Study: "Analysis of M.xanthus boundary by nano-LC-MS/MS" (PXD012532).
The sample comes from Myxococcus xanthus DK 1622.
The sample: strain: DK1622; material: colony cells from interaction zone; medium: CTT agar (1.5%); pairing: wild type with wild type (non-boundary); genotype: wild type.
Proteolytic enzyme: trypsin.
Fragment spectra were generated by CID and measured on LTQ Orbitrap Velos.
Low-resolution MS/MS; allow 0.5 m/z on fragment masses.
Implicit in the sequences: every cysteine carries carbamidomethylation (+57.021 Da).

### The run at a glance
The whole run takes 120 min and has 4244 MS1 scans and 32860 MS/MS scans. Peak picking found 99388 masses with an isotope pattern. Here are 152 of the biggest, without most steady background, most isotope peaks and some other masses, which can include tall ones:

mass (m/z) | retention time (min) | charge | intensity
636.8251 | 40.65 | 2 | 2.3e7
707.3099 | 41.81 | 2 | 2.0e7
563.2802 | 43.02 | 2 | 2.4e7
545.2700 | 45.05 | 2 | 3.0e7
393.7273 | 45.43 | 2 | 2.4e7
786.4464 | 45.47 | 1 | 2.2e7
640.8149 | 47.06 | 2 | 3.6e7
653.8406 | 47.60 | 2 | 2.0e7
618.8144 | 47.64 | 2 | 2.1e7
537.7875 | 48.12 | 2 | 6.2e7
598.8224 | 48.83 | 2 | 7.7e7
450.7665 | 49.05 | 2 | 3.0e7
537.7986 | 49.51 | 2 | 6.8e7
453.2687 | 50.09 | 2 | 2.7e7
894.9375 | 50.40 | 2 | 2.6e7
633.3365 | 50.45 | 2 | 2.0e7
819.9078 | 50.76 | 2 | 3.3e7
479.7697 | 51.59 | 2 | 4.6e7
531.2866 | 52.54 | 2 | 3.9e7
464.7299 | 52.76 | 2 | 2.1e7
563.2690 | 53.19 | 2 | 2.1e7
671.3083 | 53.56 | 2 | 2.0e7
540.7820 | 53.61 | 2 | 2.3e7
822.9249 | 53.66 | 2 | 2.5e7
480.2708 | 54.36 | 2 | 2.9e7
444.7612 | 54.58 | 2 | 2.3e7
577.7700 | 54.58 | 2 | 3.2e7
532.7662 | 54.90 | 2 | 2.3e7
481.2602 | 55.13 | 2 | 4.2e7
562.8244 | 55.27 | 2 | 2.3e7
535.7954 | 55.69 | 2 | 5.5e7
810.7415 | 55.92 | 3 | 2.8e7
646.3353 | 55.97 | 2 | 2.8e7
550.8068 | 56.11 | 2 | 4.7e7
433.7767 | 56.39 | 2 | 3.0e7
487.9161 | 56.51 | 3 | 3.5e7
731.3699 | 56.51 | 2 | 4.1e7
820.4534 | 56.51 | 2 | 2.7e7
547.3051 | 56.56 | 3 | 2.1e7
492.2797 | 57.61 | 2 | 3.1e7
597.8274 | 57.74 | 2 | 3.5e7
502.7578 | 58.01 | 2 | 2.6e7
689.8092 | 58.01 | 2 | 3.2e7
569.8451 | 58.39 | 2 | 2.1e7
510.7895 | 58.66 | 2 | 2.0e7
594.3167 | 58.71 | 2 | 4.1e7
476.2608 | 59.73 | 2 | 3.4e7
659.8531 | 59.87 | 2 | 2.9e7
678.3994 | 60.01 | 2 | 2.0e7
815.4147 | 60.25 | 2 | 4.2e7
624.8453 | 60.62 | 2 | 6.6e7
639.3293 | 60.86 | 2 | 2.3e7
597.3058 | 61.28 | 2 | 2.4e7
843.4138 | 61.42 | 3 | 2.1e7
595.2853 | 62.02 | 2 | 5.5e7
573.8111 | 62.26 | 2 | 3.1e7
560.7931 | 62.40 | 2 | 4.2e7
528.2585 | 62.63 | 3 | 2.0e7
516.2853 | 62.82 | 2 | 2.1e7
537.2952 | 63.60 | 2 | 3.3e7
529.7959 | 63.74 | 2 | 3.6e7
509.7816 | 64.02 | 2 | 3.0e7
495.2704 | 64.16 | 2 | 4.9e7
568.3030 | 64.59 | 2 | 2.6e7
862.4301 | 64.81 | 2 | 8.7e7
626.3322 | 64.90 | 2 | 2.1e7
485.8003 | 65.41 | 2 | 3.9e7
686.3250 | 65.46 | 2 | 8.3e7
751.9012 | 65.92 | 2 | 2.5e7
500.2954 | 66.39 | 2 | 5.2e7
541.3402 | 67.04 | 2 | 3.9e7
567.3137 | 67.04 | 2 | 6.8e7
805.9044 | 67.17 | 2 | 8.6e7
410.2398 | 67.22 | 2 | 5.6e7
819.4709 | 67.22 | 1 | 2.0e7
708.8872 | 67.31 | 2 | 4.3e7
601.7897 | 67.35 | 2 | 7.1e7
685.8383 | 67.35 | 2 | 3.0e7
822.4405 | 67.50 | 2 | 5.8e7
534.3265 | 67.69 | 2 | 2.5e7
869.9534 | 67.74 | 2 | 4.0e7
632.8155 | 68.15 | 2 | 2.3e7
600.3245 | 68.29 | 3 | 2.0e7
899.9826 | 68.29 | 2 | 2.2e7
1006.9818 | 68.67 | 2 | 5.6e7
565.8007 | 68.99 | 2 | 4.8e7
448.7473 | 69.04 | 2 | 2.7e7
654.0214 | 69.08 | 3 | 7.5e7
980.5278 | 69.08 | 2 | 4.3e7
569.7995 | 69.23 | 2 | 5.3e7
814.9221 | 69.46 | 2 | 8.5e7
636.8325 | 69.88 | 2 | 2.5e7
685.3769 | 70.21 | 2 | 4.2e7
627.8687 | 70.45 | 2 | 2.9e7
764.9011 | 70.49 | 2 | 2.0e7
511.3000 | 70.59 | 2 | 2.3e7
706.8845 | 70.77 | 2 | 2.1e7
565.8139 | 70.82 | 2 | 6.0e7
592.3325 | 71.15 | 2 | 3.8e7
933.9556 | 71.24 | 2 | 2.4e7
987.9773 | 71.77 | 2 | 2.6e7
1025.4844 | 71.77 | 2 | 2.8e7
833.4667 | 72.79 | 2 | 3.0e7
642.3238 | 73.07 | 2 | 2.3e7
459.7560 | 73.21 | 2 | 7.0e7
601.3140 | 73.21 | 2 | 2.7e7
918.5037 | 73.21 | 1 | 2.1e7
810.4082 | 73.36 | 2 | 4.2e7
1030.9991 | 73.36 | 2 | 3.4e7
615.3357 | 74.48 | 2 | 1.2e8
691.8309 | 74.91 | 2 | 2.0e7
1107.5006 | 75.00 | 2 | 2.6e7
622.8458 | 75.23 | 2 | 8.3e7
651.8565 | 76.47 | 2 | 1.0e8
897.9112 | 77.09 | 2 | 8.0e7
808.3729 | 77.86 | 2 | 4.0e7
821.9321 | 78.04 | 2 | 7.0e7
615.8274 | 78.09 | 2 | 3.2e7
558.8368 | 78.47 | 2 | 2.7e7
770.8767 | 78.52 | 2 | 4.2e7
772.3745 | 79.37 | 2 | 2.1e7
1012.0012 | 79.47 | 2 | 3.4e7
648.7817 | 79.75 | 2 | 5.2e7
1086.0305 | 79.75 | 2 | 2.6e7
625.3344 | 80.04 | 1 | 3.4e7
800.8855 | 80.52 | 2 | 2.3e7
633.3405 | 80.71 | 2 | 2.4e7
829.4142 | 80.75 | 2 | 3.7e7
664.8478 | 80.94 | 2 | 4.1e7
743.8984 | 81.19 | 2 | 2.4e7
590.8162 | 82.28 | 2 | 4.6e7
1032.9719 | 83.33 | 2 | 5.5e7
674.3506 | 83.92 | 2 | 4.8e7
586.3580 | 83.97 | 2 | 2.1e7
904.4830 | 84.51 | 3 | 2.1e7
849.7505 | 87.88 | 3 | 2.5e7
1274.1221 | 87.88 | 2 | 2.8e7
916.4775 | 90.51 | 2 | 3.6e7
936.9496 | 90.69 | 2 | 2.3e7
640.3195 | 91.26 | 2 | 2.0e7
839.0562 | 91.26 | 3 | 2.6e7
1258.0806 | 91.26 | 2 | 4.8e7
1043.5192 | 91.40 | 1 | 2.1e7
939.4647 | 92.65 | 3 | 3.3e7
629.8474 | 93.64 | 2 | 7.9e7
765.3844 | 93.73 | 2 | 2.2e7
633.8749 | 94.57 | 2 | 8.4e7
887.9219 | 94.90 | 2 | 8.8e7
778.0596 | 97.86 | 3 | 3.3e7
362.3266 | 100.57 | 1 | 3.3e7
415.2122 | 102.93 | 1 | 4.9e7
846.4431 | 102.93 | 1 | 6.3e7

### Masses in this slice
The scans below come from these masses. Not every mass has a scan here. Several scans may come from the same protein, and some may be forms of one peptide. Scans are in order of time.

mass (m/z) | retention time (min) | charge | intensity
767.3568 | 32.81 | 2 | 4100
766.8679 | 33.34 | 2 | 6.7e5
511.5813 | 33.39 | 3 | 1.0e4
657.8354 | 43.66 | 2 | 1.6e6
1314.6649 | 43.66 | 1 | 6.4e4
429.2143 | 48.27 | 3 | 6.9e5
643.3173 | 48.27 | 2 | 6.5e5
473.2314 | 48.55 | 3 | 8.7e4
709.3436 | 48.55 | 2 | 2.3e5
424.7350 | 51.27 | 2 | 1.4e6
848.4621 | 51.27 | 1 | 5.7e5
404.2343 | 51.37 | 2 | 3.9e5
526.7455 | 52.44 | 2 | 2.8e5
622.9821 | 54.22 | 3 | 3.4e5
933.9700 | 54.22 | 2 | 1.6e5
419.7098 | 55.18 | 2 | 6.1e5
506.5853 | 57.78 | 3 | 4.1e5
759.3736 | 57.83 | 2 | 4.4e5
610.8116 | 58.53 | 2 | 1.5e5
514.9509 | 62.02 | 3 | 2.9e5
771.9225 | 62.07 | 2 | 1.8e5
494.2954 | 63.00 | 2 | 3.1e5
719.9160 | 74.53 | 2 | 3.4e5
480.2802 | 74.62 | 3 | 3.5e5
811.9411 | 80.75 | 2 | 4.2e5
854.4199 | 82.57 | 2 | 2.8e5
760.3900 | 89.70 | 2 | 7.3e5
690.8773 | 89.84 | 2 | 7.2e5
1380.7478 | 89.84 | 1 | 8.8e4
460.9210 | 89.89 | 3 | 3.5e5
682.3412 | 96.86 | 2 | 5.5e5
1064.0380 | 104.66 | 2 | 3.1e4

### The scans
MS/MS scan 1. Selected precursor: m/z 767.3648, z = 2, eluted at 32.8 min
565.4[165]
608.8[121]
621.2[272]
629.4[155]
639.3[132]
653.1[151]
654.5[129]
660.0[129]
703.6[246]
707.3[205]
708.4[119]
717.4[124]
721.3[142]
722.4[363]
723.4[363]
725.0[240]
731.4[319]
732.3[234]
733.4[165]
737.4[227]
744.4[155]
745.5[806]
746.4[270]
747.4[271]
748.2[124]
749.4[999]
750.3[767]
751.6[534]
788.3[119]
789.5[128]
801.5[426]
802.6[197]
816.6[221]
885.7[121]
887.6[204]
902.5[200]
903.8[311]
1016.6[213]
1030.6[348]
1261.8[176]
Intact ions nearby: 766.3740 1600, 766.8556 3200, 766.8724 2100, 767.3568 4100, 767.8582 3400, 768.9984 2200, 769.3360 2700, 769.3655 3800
Peaks accounted for: -
Top hit: unidentified

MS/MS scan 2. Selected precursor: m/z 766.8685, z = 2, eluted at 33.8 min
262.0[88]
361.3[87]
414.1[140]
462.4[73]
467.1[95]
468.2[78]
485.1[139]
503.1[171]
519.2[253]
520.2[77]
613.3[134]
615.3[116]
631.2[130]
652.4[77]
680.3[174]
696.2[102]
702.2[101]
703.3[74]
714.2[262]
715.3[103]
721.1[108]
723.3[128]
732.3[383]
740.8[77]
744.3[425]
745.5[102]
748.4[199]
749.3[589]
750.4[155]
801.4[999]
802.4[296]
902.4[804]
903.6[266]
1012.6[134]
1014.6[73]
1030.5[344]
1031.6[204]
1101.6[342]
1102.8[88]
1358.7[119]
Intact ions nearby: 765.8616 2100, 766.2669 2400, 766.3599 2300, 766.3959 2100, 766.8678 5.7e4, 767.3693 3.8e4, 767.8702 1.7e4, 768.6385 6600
Peaks accounted for: y3 (361.3) | y4 (462.4) | y5 (519.2) | y7 (744.3) | y8 (801.4) | y9 (902.4) | y10 (1030.5) | y11 (1101.6) | y13++ (615.3) | y14 (1358.7) | y15++ (723.3) | b6 (503.1) | b7 (631.2) | b8 (732.3) | b5-H2O (414.1) | b6-H2O (485.1) | b7-H2O (613.3) | b8-H2O (714.2) | y5 isotope (520.2) | y7 isotope (745.5) | y8 isotope (802.4) | y9 isotope (903.6) | y10 isotope (1031.6) | y11 isotope (1102.8)
Top hit: SSEGAAQTGPQGTVSR 99%
Source protein: YtxH domain-containing protein (MXAN_2720, Q1D8T6)

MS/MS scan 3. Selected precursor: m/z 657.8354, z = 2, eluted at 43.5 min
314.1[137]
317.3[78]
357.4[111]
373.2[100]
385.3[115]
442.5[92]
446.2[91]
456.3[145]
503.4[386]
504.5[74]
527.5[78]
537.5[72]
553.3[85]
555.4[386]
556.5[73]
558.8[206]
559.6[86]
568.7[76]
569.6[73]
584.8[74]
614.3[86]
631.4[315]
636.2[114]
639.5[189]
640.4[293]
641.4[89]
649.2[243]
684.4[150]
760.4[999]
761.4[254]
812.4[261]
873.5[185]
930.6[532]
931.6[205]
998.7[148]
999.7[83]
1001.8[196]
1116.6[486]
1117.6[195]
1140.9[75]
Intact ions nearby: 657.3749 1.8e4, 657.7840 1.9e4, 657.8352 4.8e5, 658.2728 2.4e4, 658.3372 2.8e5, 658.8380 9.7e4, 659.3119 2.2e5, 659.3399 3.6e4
Peaks accounted for: y3 (317.3) | y4 (446.2) | y5 (503.4) | y6 (631.4) | y7 (760.4) | y8 (873.5) | y9 (930.6) | y11 (1116.6) | y11++ (558.8) | b3 (314.1) | b4 (385.3) | b5 (442.5) | b6 (555.4) | b7 (684.4) | b8 (812.4) | b10 (998.7) | y6-NH3 (614.3) | b6-H2O (537.5) | a4 (357.4) | a6 (527.5) | prec-H2O++ (649.2) | y5 isotope (504.5) | b6 isotope (556.5) | y7 isotope (761.4) | y9 isotope (931.6) | b10 isotope (999.7) | y11 isotope (1117.6)
Top hit: VVDAGIEQGEAAR 99%
Source protein: Lipoprotein (MXAN_3957, Q1D5D6)

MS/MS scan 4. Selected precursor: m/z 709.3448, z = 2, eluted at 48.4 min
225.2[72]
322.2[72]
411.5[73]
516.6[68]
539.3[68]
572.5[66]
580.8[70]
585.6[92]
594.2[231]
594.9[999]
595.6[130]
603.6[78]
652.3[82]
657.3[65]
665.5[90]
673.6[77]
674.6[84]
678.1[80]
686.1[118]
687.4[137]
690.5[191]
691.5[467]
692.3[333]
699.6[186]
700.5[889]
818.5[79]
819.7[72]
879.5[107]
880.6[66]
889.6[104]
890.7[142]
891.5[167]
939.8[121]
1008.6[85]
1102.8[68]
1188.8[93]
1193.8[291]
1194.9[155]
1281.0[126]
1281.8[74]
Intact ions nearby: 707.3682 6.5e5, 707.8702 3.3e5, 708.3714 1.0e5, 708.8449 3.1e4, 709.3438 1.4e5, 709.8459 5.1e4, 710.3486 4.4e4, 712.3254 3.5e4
Peaks accounted for: y5 (516.6) | y6 (603.6) | y8 (879.5) | y9 (1008.6) | y11 (1193.8) | y12 (1281.0) | b2 (225.2) | b5 (539.3) | b11++ (594.2) | y7-NH3 (699.6) | prec-H2O++ (700.5) | y8 isotope (880.6) | y11 isotope (1194.9) | y12 isotope (1281.8)
Top hit: HSGQEYLSNAVGR 99%
Source protein: YtxH domain-containing protein (MXAN_2720, Q1D8T6)

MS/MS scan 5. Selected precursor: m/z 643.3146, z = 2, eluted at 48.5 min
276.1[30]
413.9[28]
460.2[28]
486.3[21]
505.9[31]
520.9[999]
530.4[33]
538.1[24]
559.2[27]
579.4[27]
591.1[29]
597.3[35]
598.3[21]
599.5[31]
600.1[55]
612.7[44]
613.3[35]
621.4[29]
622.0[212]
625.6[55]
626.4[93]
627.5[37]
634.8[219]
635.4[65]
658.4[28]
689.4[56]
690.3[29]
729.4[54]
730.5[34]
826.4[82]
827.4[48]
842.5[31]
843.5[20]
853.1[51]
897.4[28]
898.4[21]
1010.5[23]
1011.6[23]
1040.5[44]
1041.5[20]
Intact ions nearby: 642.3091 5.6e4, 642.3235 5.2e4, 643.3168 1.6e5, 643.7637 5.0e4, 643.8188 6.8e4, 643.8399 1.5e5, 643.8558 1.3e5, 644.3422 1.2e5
Peaks accounted for: y7 (689.4) | y9 (897.4) | y10 (1010.5) | y10++ (505.9) | b2 (276.1) | b5 (597.3) | b5-H2O (579.4) | a6 (626.4) | y8 or b8 (826.4) | y7 isotope (690.3) | y9 isotope (898.4)
Top hit: FQLAHGGDEVGR 90%
Source protein: Lipoprotein (MXAN_3957, Q1D5D6)

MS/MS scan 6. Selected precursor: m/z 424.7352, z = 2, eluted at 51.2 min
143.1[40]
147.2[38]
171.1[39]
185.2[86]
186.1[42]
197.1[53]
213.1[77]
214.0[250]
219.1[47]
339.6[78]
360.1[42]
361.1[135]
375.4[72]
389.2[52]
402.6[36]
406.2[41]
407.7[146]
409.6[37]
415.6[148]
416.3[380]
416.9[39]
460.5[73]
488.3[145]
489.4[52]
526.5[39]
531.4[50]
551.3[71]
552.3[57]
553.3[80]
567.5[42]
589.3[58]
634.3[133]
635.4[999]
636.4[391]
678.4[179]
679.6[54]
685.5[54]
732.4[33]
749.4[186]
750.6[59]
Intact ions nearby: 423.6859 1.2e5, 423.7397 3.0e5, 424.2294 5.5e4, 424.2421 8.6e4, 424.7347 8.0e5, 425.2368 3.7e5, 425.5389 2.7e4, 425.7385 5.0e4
Peaks accounted for: y1 (147.2) | y4 (488.3) | y5 (635.4) | y6 (749.4) | b2 (214.0) | b3 (361.1) | b5 (589.3) | y6-NH3 (732.4) | b2-NH3 (197.1) | prec-H2O++ (415.6) | y4 isotope (489.4) | y5 isotope (636.4) | y6 isotope (750.6)
Top hit: VNFNNLK 98%
Source protein: YtxH domain-containing protein (MXAN_2720, Q1D8T6)

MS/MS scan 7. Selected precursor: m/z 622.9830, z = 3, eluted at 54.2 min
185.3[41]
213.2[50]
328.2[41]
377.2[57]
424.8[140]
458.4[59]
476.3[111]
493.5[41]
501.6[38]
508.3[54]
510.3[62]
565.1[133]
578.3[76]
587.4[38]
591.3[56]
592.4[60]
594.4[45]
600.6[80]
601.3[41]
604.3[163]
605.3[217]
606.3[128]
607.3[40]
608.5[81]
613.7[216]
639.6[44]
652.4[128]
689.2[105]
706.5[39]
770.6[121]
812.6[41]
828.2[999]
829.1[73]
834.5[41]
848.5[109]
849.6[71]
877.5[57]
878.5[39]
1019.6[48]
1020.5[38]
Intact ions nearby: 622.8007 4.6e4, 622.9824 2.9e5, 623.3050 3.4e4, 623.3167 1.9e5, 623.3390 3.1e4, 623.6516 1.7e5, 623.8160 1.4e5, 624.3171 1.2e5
Peaks accounted for: y4 (508.3) | y6 (652.4) | y8 (848.5) | y8++ (424.8) | y13++ (689.2) | y14++ (770.6) | y15++ (828.2) | y16++ (877.5) | b2 (213.2) | b3 (328.2) | b5 (578.3) | b6 (706.5) | b7 (834.5) | b9 (1019.6) | b9++ (510.3) | b11++ (608.5) | a2 (185.3) | y8 isotope (849.6) | b9 isotope (1020.5)
Top hit: LVDYSQQGKPVSGFDAR 99%
Source protein: Lipoprotein (MXAN_3957, Q1D5D6)

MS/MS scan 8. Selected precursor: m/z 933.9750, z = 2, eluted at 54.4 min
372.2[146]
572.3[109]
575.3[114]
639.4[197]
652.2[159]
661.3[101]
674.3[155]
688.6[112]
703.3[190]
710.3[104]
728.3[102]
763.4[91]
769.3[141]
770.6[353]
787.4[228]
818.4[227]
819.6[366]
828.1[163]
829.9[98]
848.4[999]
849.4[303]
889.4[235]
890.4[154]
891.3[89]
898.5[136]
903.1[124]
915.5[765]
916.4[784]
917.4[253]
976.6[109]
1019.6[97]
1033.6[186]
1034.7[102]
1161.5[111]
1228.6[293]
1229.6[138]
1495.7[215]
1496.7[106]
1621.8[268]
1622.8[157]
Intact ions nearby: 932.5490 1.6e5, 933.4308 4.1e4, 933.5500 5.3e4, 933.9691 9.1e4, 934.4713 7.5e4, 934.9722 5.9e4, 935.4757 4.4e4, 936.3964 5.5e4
Same neutral mass as scan 7, at another charge and at about the same time. Recurring here: that scan's b9, y6, y8, y14++ and y15++.
Peaks accounted for: y6 (652.2) | y8 (848.4) | y9 (976.6) | y10 (1033.6) | y11 (1161.5) | y14++ (770.6) | y15++ (828.1) | b9 (1019.6) | b15 (1621.8) | y8 isotope (849.4) | y10 isotope (1034.7) | b15 isotope (1622.8)
Top hit: LVDYSQQGKPVSGFDAR 99%
Source protein: Lipoprotein (MXAN_3957, Q1D5D6)

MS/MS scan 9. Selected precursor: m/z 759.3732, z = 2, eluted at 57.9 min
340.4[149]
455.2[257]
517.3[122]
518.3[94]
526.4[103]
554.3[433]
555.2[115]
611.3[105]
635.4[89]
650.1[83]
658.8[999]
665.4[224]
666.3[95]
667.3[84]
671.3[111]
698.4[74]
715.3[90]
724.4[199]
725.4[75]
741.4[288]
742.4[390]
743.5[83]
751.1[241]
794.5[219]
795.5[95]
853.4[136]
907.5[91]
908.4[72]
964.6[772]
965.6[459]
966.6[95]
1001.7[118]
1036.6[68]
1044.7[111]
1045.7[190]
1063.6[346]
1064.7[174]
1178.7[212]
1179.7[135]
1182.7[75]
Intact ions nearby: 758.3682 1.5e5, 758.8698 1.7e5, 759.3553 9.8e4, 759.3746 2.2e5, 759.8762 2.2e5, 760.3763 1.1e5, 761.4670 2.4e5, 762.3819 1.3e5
Peaks accounted for: y6 (665.4) | y7 (794.5) | y8 (907.5) | y9 (964.6) | y10 (1063.6) | y11 (1178.7) | b4 (455.2) | b5 (554.3) | b6 (611.3) | b7 (724.4) | b8 (853.4) | y10-H2O (1045.7) | b5 isotope (555.2) | y6 isotope (666.3) | b7 isotope (725.4) | y7 isotope (795.5) | y9 isotope (965.6) | y10 isotope (1064.7) | y11 isotope (1179.7)
Top hit: MAHDVGIEGYQGLK 90%
Source protein: Transcription termination factor Rho (rho, Q1D0P8)

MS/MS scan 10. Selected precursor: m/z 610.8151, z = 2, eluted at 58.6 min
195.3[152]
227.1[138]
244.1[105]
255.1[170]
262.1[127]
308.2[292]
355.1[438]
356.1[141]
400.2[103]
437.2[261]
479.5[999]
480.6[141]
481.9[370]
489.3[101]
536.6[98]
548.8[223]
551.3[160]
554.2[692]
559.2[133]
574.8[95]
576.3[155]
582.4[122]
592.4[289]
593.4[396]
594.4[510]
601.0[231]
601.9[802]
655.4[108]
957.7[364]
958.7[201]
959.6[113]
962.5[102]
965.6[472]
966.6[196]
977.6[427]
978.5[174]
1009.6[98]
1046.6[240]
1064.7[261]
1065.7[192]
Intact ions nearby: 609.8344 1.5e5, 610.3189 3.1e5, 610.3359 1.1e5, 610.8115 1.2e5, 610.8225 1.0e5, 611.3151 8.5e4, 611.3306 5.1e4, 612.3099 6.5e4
Peaks accounted for: y8 (977.6) | y8++ (489.3) | b2 (244.1) | b5 (582.4) | b9 (1046.6) | b2-NH3 (227.1) | prec-H2O++ (601.9) | y8 isotope (978.5)
Top hit: SRPQLFGMER 90%
Source protein: Lipoprotein (MXAN_3957, Q1D5D6)

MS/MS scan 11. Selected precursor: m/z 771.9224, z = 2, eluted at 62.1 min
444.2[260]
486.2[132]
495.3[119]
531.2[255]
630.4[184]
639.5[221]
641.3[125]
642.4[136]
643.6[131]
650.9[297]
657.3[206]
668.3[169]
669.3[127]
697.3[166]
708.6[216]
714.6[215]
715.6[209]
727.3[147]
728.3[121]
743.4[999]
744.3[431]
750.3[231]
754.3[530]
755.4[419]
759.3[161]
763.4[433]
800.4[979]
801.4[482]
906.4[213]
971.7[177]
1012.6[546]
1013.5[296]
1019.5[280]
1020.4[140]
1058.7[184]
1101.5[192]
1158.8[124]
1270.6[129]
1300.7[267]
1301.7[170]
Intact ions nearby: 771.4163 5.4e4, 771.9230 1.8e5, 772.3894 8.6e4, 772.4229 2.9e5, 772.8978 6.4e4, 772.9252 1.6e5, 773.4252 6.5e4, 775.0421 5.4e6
Peaks accounted for: y6 (642.4) | y7 (743.4) | y10 (1012.6) | y12++ (641.3) | b4 (531.2) | b7 (800.4) | b10 (1101.5) | b6-NH3 (668.3) | a6 (657.3) | prec-H2O++ (763.4) | y7 isotope (744.3) | b7 isotope (801.4) | y10 isotope (1013.5)
Top hit: FNLRPGDTVTGPIR 90%
Source protein: Transcription termination factor Rho (rho, Q1D0P8)

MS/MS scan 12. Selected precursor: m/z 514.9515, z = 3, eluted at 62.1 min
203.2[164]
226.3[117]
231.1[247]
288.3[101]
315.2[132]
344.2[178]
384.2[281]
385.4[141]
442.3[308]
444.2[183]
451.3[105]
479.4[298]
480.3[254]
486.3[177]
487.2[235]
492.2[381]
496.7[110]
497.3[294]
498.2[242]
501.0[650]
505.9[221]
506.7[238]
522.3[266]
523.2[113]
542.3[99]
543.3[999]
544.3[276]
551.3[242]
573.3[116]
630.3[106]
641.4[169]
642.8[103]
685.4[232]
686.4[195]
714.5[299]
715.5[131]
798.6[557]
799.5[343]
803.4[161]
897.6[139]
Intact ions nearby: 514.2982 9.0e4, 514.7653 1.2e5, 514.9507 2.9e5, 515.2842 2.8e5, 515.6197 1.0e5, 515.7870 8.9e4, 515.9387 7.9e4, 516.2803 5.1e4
Peaks accounted for: y2 (288.3) | y4 (442.3) | y5 (543.3) | y10++ (506.7) | y12++ (641.4) | b6 (685.4) | b8++ (451.3) | b9++ (501.0) | b10++ (551.3) | b10-H2O++ (542.3) | b9-H2O++ or b9-NH3++ (492.2) | y5 isotope (544.3)
Top hit: FNLRPGDTVTGPIR 99%
Source protein: Transcription termination factor Rho (rho, Q1D0P8)

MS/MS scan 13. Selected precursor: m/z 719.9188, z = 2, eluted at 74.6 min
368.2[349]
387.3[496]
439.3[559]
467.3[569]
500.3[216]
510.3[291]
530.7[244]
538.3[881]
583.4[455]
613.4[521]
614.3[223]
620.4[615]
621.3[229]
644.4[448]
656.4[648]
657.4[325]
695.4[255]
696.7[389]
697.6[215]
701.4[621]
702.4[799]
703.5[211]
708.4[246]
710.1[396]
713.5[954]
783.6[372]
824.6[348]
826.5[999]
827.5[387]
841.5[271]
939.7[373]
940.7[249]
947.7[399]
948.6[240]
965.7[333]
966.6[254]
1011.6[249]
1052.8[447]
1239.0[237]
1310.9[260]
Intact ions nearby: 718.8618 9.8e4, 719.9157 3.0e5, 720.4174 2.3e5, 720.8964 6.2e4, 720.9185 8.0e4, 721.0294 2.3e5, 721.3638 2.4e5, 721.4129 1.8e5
Peaks accounted for: y6 (656.4) | y7 (713.5) | y8 (826.5) | y9 (939.7) | y10 (1052.8) | y12 (1310.9) | b4 (500.3) | b5 (613.4) | b7 (783.6) | b11++ (583.4) | y7-H2O (695.4) | b6-H2O (708.4) | b3 or y3 (387.3) | b5 isotope (614.3) | y6 isotope (657.4) | y8 isotope (827.5) | y9 isotope (940.7)
Top hit: KEELLLGPGDLVR 99%
Source protein: Transcription termination factor Rho (rho, Q1D0P8)

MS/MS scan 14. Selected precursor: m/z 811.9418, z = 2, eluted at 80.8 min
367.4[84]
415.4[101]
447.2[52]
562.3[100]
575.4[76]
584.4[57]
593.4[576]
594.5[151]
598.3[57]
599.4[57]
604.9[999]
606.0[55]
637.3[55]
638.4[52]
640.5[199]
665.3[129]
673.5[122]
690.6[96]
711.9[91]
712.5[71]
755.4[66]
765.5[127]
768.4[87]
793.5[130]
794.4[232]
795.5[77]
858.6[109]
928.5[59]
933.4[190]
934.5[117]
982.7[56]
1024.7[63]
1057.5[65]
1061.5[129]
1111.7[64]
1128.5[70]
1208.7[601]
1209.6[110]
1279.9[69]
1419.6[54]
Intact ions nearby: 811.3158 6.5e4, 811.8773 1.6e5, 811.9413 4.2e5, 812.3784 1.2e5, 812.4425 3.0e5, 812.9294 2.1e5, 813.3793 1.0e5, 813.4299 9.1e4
Peaks accounted for: y7 (858.6) | y10 (1111.7) | y11 (1208.7) | y11++ (604.9) | y12 (1279.9) | y12++ (640.5) | y14++ (755.4) | b4 (415.4) | b8 (765.5) | y11 isotope (1209.6)
Top hit: LMVAPPGVNPELMVR 85%
Source protein: Lipoprotein (MXAN_3957, Q1D5D6)

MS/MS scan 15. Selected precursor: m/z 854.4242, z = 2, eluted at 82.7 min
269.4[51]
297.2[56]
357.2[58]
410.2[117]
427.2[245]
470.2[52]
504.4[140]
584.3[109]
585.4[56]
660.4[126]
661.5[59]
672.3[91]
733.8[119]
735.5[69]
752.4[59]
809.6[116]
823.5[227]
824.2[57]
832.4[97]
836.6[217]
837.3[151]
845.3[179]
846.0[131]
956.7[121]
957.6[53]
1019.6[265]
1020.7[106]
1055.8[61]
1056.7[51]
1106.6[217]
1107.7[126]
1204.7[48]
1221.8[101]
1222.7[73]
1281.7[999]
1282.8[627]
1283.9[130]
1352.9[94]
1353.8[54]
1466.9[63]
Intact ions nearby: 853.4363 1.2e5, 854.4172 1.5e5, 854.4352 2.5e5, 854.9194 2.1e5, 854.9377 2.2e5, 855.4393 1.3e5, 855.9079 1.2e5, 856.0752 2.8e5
Peaks accounted for: y4 (504.4) | y6 (660.4) | y7 (823.5) | y9 (1019.6) | y10 (1106.6) | y11 (1221.8) | b3-NH3 (357.2) | b4-NH3 (470.2) | b5-H2O (584.3) | b6-NH3 (672.3) | prec-H2O++ (845.3) | y9 isotope (1020.7) | y10 isotope (1107.7) | y11 isotope (1222.7)
Top hit: QMNLDSPVYGVLTDR 90%
Source protein: 4-oxalocrotonate decarboxylase (MXAN_0925, Q1DDT7)

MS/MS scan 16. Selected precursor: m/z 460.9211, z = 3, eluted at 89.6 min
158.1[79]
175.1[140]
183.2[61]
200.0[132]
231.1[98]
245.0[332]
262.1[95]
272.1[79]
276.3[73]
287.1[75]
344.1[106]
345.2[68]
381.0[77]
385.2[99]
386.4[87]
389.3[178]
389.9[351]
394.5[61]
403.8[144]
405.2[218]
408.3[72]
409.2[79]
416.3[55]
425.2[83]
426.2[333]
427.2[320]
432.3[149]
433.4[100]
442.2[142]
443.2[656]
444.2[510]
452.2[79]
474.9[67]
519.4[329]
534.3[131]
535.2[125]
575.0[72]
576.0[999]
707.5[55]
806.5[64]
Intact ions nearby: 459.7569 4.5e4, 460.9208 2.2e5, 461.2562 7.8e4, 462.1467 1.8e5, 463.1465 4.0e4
Peaks accounted for: y1 (175.1) | y2 (276.3) | y3 (405.2) | y9++ (519.4) | y10++ (576.0) | b2 (231.1) | b3 (344.1) | b6 (707.5) | b7 (806.5) | b7++ (403.8) | b8++ (432.3) | y1-NH3 (158.1) | y7-H2O++ (385.2)
Top hit: DDLLHLVGLETR 99%
Source protein: YtxH domain-containing protein (MXAN_2720, Q1D8T6)

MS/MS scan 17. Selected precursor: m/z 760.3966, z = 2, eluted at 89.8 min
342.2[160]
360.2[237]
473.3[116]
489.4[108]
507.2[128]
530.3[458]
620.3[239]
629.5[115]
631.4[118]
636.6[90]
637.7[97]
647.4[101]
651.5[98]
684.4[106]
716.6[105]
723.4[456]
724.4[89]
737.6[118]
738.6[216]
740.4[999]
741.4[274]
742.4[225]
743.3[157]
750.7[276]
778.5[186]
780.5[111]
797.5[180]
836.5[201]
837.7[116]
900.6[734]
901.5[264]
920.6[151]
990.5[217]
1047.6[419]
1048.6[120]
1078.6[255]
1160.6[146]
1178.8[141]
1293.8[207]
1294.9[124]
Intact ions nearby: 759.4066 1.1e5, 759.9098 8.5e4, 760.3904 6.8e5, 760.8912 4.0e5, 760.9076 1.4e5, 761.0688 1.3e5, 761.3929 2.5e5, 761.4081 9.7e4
Peaks accounted for: y3 (360.2) | y5 (530.3) | y7 (740.4) | y8 (900.6) | y9 (1047.6) | y10 (1178.8) | y11 (1293.8) | y11++ (647.4) | b3 (342.2) | b5 (620.3) | b6 (780.5) | b8 (990.5) | b10 (1160.6) | y7-NH3 (723.4) | y4 or b4 (473.3) | y7-NH3 isotope (724.4) | y7 isotope (741.4) | y8 isotope (901.5) | y9 isotope (1048.6) | y11 isotope (1294.9)
Top hit: IIDMFCPIGLGQR 99%
Source protein: Transcription termination factor Rho (rho, Q1D0P8)

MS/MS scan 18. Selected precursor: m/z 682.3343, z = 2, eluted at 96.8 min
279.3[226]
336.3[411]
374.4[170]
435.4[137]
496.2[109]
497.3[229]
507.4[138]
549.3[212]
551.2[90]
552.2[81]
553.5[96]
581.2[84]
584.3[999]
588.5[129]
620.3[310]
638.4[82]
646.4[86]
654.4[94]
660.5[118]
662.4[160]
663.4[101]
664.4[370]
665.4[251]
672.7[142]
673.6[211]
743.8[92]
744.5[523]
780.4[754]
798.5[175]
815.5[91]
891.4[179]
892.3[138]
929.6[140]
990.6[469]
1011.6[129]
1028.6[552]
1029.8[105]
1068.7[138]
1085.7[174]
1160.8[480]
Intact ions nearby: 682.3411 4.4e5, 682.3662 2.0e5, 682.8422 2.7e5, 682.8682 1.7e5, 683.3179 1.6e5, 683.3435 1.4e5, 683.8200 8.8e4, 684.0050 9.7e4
Relative to scan 17, this peptide measures about 156.12 Da lighter. Recurring here: that scan's b5, b6, b8 and b10. Moved by the same mass: scan 17's y5 to 374.4 (y4 here), y7 to 584.3 (y6 here), y8 to 744.5 (y7 here), y9 to 891.4 (y8 here).
Peaks accounted for: y4 (374.4) | y6 (584.3) | y7 (744.5) | y8 (891.4) | b5 (620.3) | b6 (780.4) | b8 (990.6) | b10 (1160.8) | prec-H2O++ (673.6)
Top hit: IIDMFCPIGLGQ 75%
Source protein: Transcription termination factor Rho (rho, Q1D0P8), if the peptide is right

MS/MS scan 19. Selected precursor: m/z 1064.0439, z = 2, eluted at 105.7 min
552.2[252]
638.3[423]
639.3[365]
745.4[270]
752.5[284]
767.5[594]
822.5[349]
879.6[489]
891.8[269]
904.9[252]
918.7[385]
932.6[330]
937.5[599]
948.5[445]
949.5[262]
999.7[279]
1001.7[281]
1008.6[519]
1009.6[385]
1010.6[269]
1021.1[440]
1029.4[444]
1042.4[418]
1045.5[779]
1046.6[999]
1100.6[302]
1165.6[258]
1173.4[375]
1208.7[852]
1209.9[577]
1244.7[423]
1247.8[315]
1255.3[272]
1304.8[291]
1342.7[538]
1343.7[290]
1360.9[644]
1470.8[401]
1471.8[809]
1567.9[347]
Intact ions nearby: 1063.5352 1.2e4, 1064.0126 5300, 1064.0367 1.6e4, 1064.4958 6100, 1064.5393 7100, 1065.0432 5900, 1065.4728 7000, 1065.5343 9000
Peaks accounted for: -
Top hit: none found

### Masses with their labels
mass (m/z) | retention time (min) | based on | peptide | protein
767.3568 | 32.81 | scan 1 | unassigned | -
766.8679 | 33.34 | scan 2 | SSEGAAQTGPQGTVSR | YtxH domain-containing protein (Q1D8T6)
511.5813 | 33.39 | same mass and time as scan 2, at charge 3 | SSEGAAQTGPQGTVSR | YtxH domain-containing protein (Q1D8T6)
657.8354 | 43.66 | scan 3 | VVDAGIEQGEAAR | Lipoprotein (Q1D5D6)
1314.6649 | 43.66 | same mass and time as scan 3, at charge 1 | VVDAGIEQGEAAR | Lipoprotein (Q1D5D6)
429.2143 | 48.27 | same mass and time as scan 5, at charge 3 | FQLAHGGDEVGR | Lipoprotein (Q1D5D6)
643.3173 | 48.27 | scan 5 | FQLAHGGDEVGR | Lipoprotein (Q1D5D6)
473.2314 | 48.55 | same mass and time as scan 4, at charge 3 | HSGQEYLSNAVGR | YtxH domain-containing protein (Q1D8T6)
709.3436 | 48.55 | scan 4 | HSGQEYLSNAVGR | YtxH domain-containing protein (Q1D8T6)
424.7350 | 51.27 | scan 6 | VNFNNLK | YtxH domain-containing protein (Q1D8T6)
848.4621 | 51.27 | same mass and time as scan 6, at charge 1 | VNFNNLK | YtxH domain-containing protein (Q1D8T6)
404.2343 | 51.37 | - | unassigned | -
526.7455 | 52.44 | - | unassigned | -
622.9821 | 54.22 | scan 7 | LVDYSQQGKPVSGFDAR | Lipoprotein (Q1D5D6)
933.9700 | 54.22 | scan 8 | LVDYSQQGKPVSGFDAR | Lipoprotein (Q1D5D6)
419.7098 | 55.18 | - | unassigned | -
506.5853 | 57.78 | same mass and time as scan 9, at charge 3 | MAHDVGIEGYQGLK | rho
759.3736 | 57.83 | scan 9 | MAHDVGIEGYQGLK | rho
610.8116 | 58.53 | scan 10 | SRPQLFGMER | Lipoprotein (Q1D5D6)
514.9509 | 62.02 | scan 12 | FNLRPGDTVTGPIR | rho
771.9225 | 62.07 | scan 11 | FNLRPGDTVTGPIR | rho
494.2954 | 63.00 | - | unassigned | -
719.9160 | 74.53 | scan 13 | KEELLLGPGDLVR | rho
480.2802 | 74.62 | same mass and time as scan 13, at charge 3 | KEELLLGPGDLVR | rho
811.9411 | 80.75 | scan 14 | LMVAPPGVNPELMVR | Lipoprotein (Q1D5D6)
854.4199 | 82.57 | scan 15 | QMNLDSPVYGVLTDR | 4-oxalocrotonate decarboxylase (Q1DDT7)
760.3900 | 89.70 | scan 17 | IIDMFCPIGLGQR | rho
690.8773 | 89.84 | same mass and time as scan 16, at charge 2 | DDLLHLVGLETR | YtxH domain-containing protein (Q1D8T6)
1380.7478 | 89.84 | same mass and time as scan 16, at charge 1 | DDLLHLVGLETR | YtxH domain-containing protein (Q1D8T6)
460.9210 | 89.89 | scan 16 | DDLLHLVGLETR | YtxH domain-containing protein (Q1D8T6)
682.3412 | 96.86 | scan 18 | IIDMFCPIGLGQ (uncertain) | rho, if the peptide is right
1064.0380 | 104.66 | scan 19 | unassigned | -

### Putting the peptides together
- Scans 2, 4, 6 and 16: 4 peptides of YtxH domain-containing protein (MXAN_2720, Q1D8T6). These scans cover residues 2-8, 13-24 and 69-97 of its 99 residues.
- Scans 3, 5, 7, 8, 10 and 14: 5 peptides of Lipoprotein (MXAN_3957, Q1D5D6). These scans cover residues 51-63, 89-103, 127-138, 214-230 and 266-275 of its 303 residues.
- Scans 9, 11, 12, 13 and 17: 4 peptides of Transcription termination factor Rho (rho, Q1D0P8). These scans cover residues 20-33, 92-105, 163-175 and 369-381 of its 420 residues. Scan 18 may belong here too.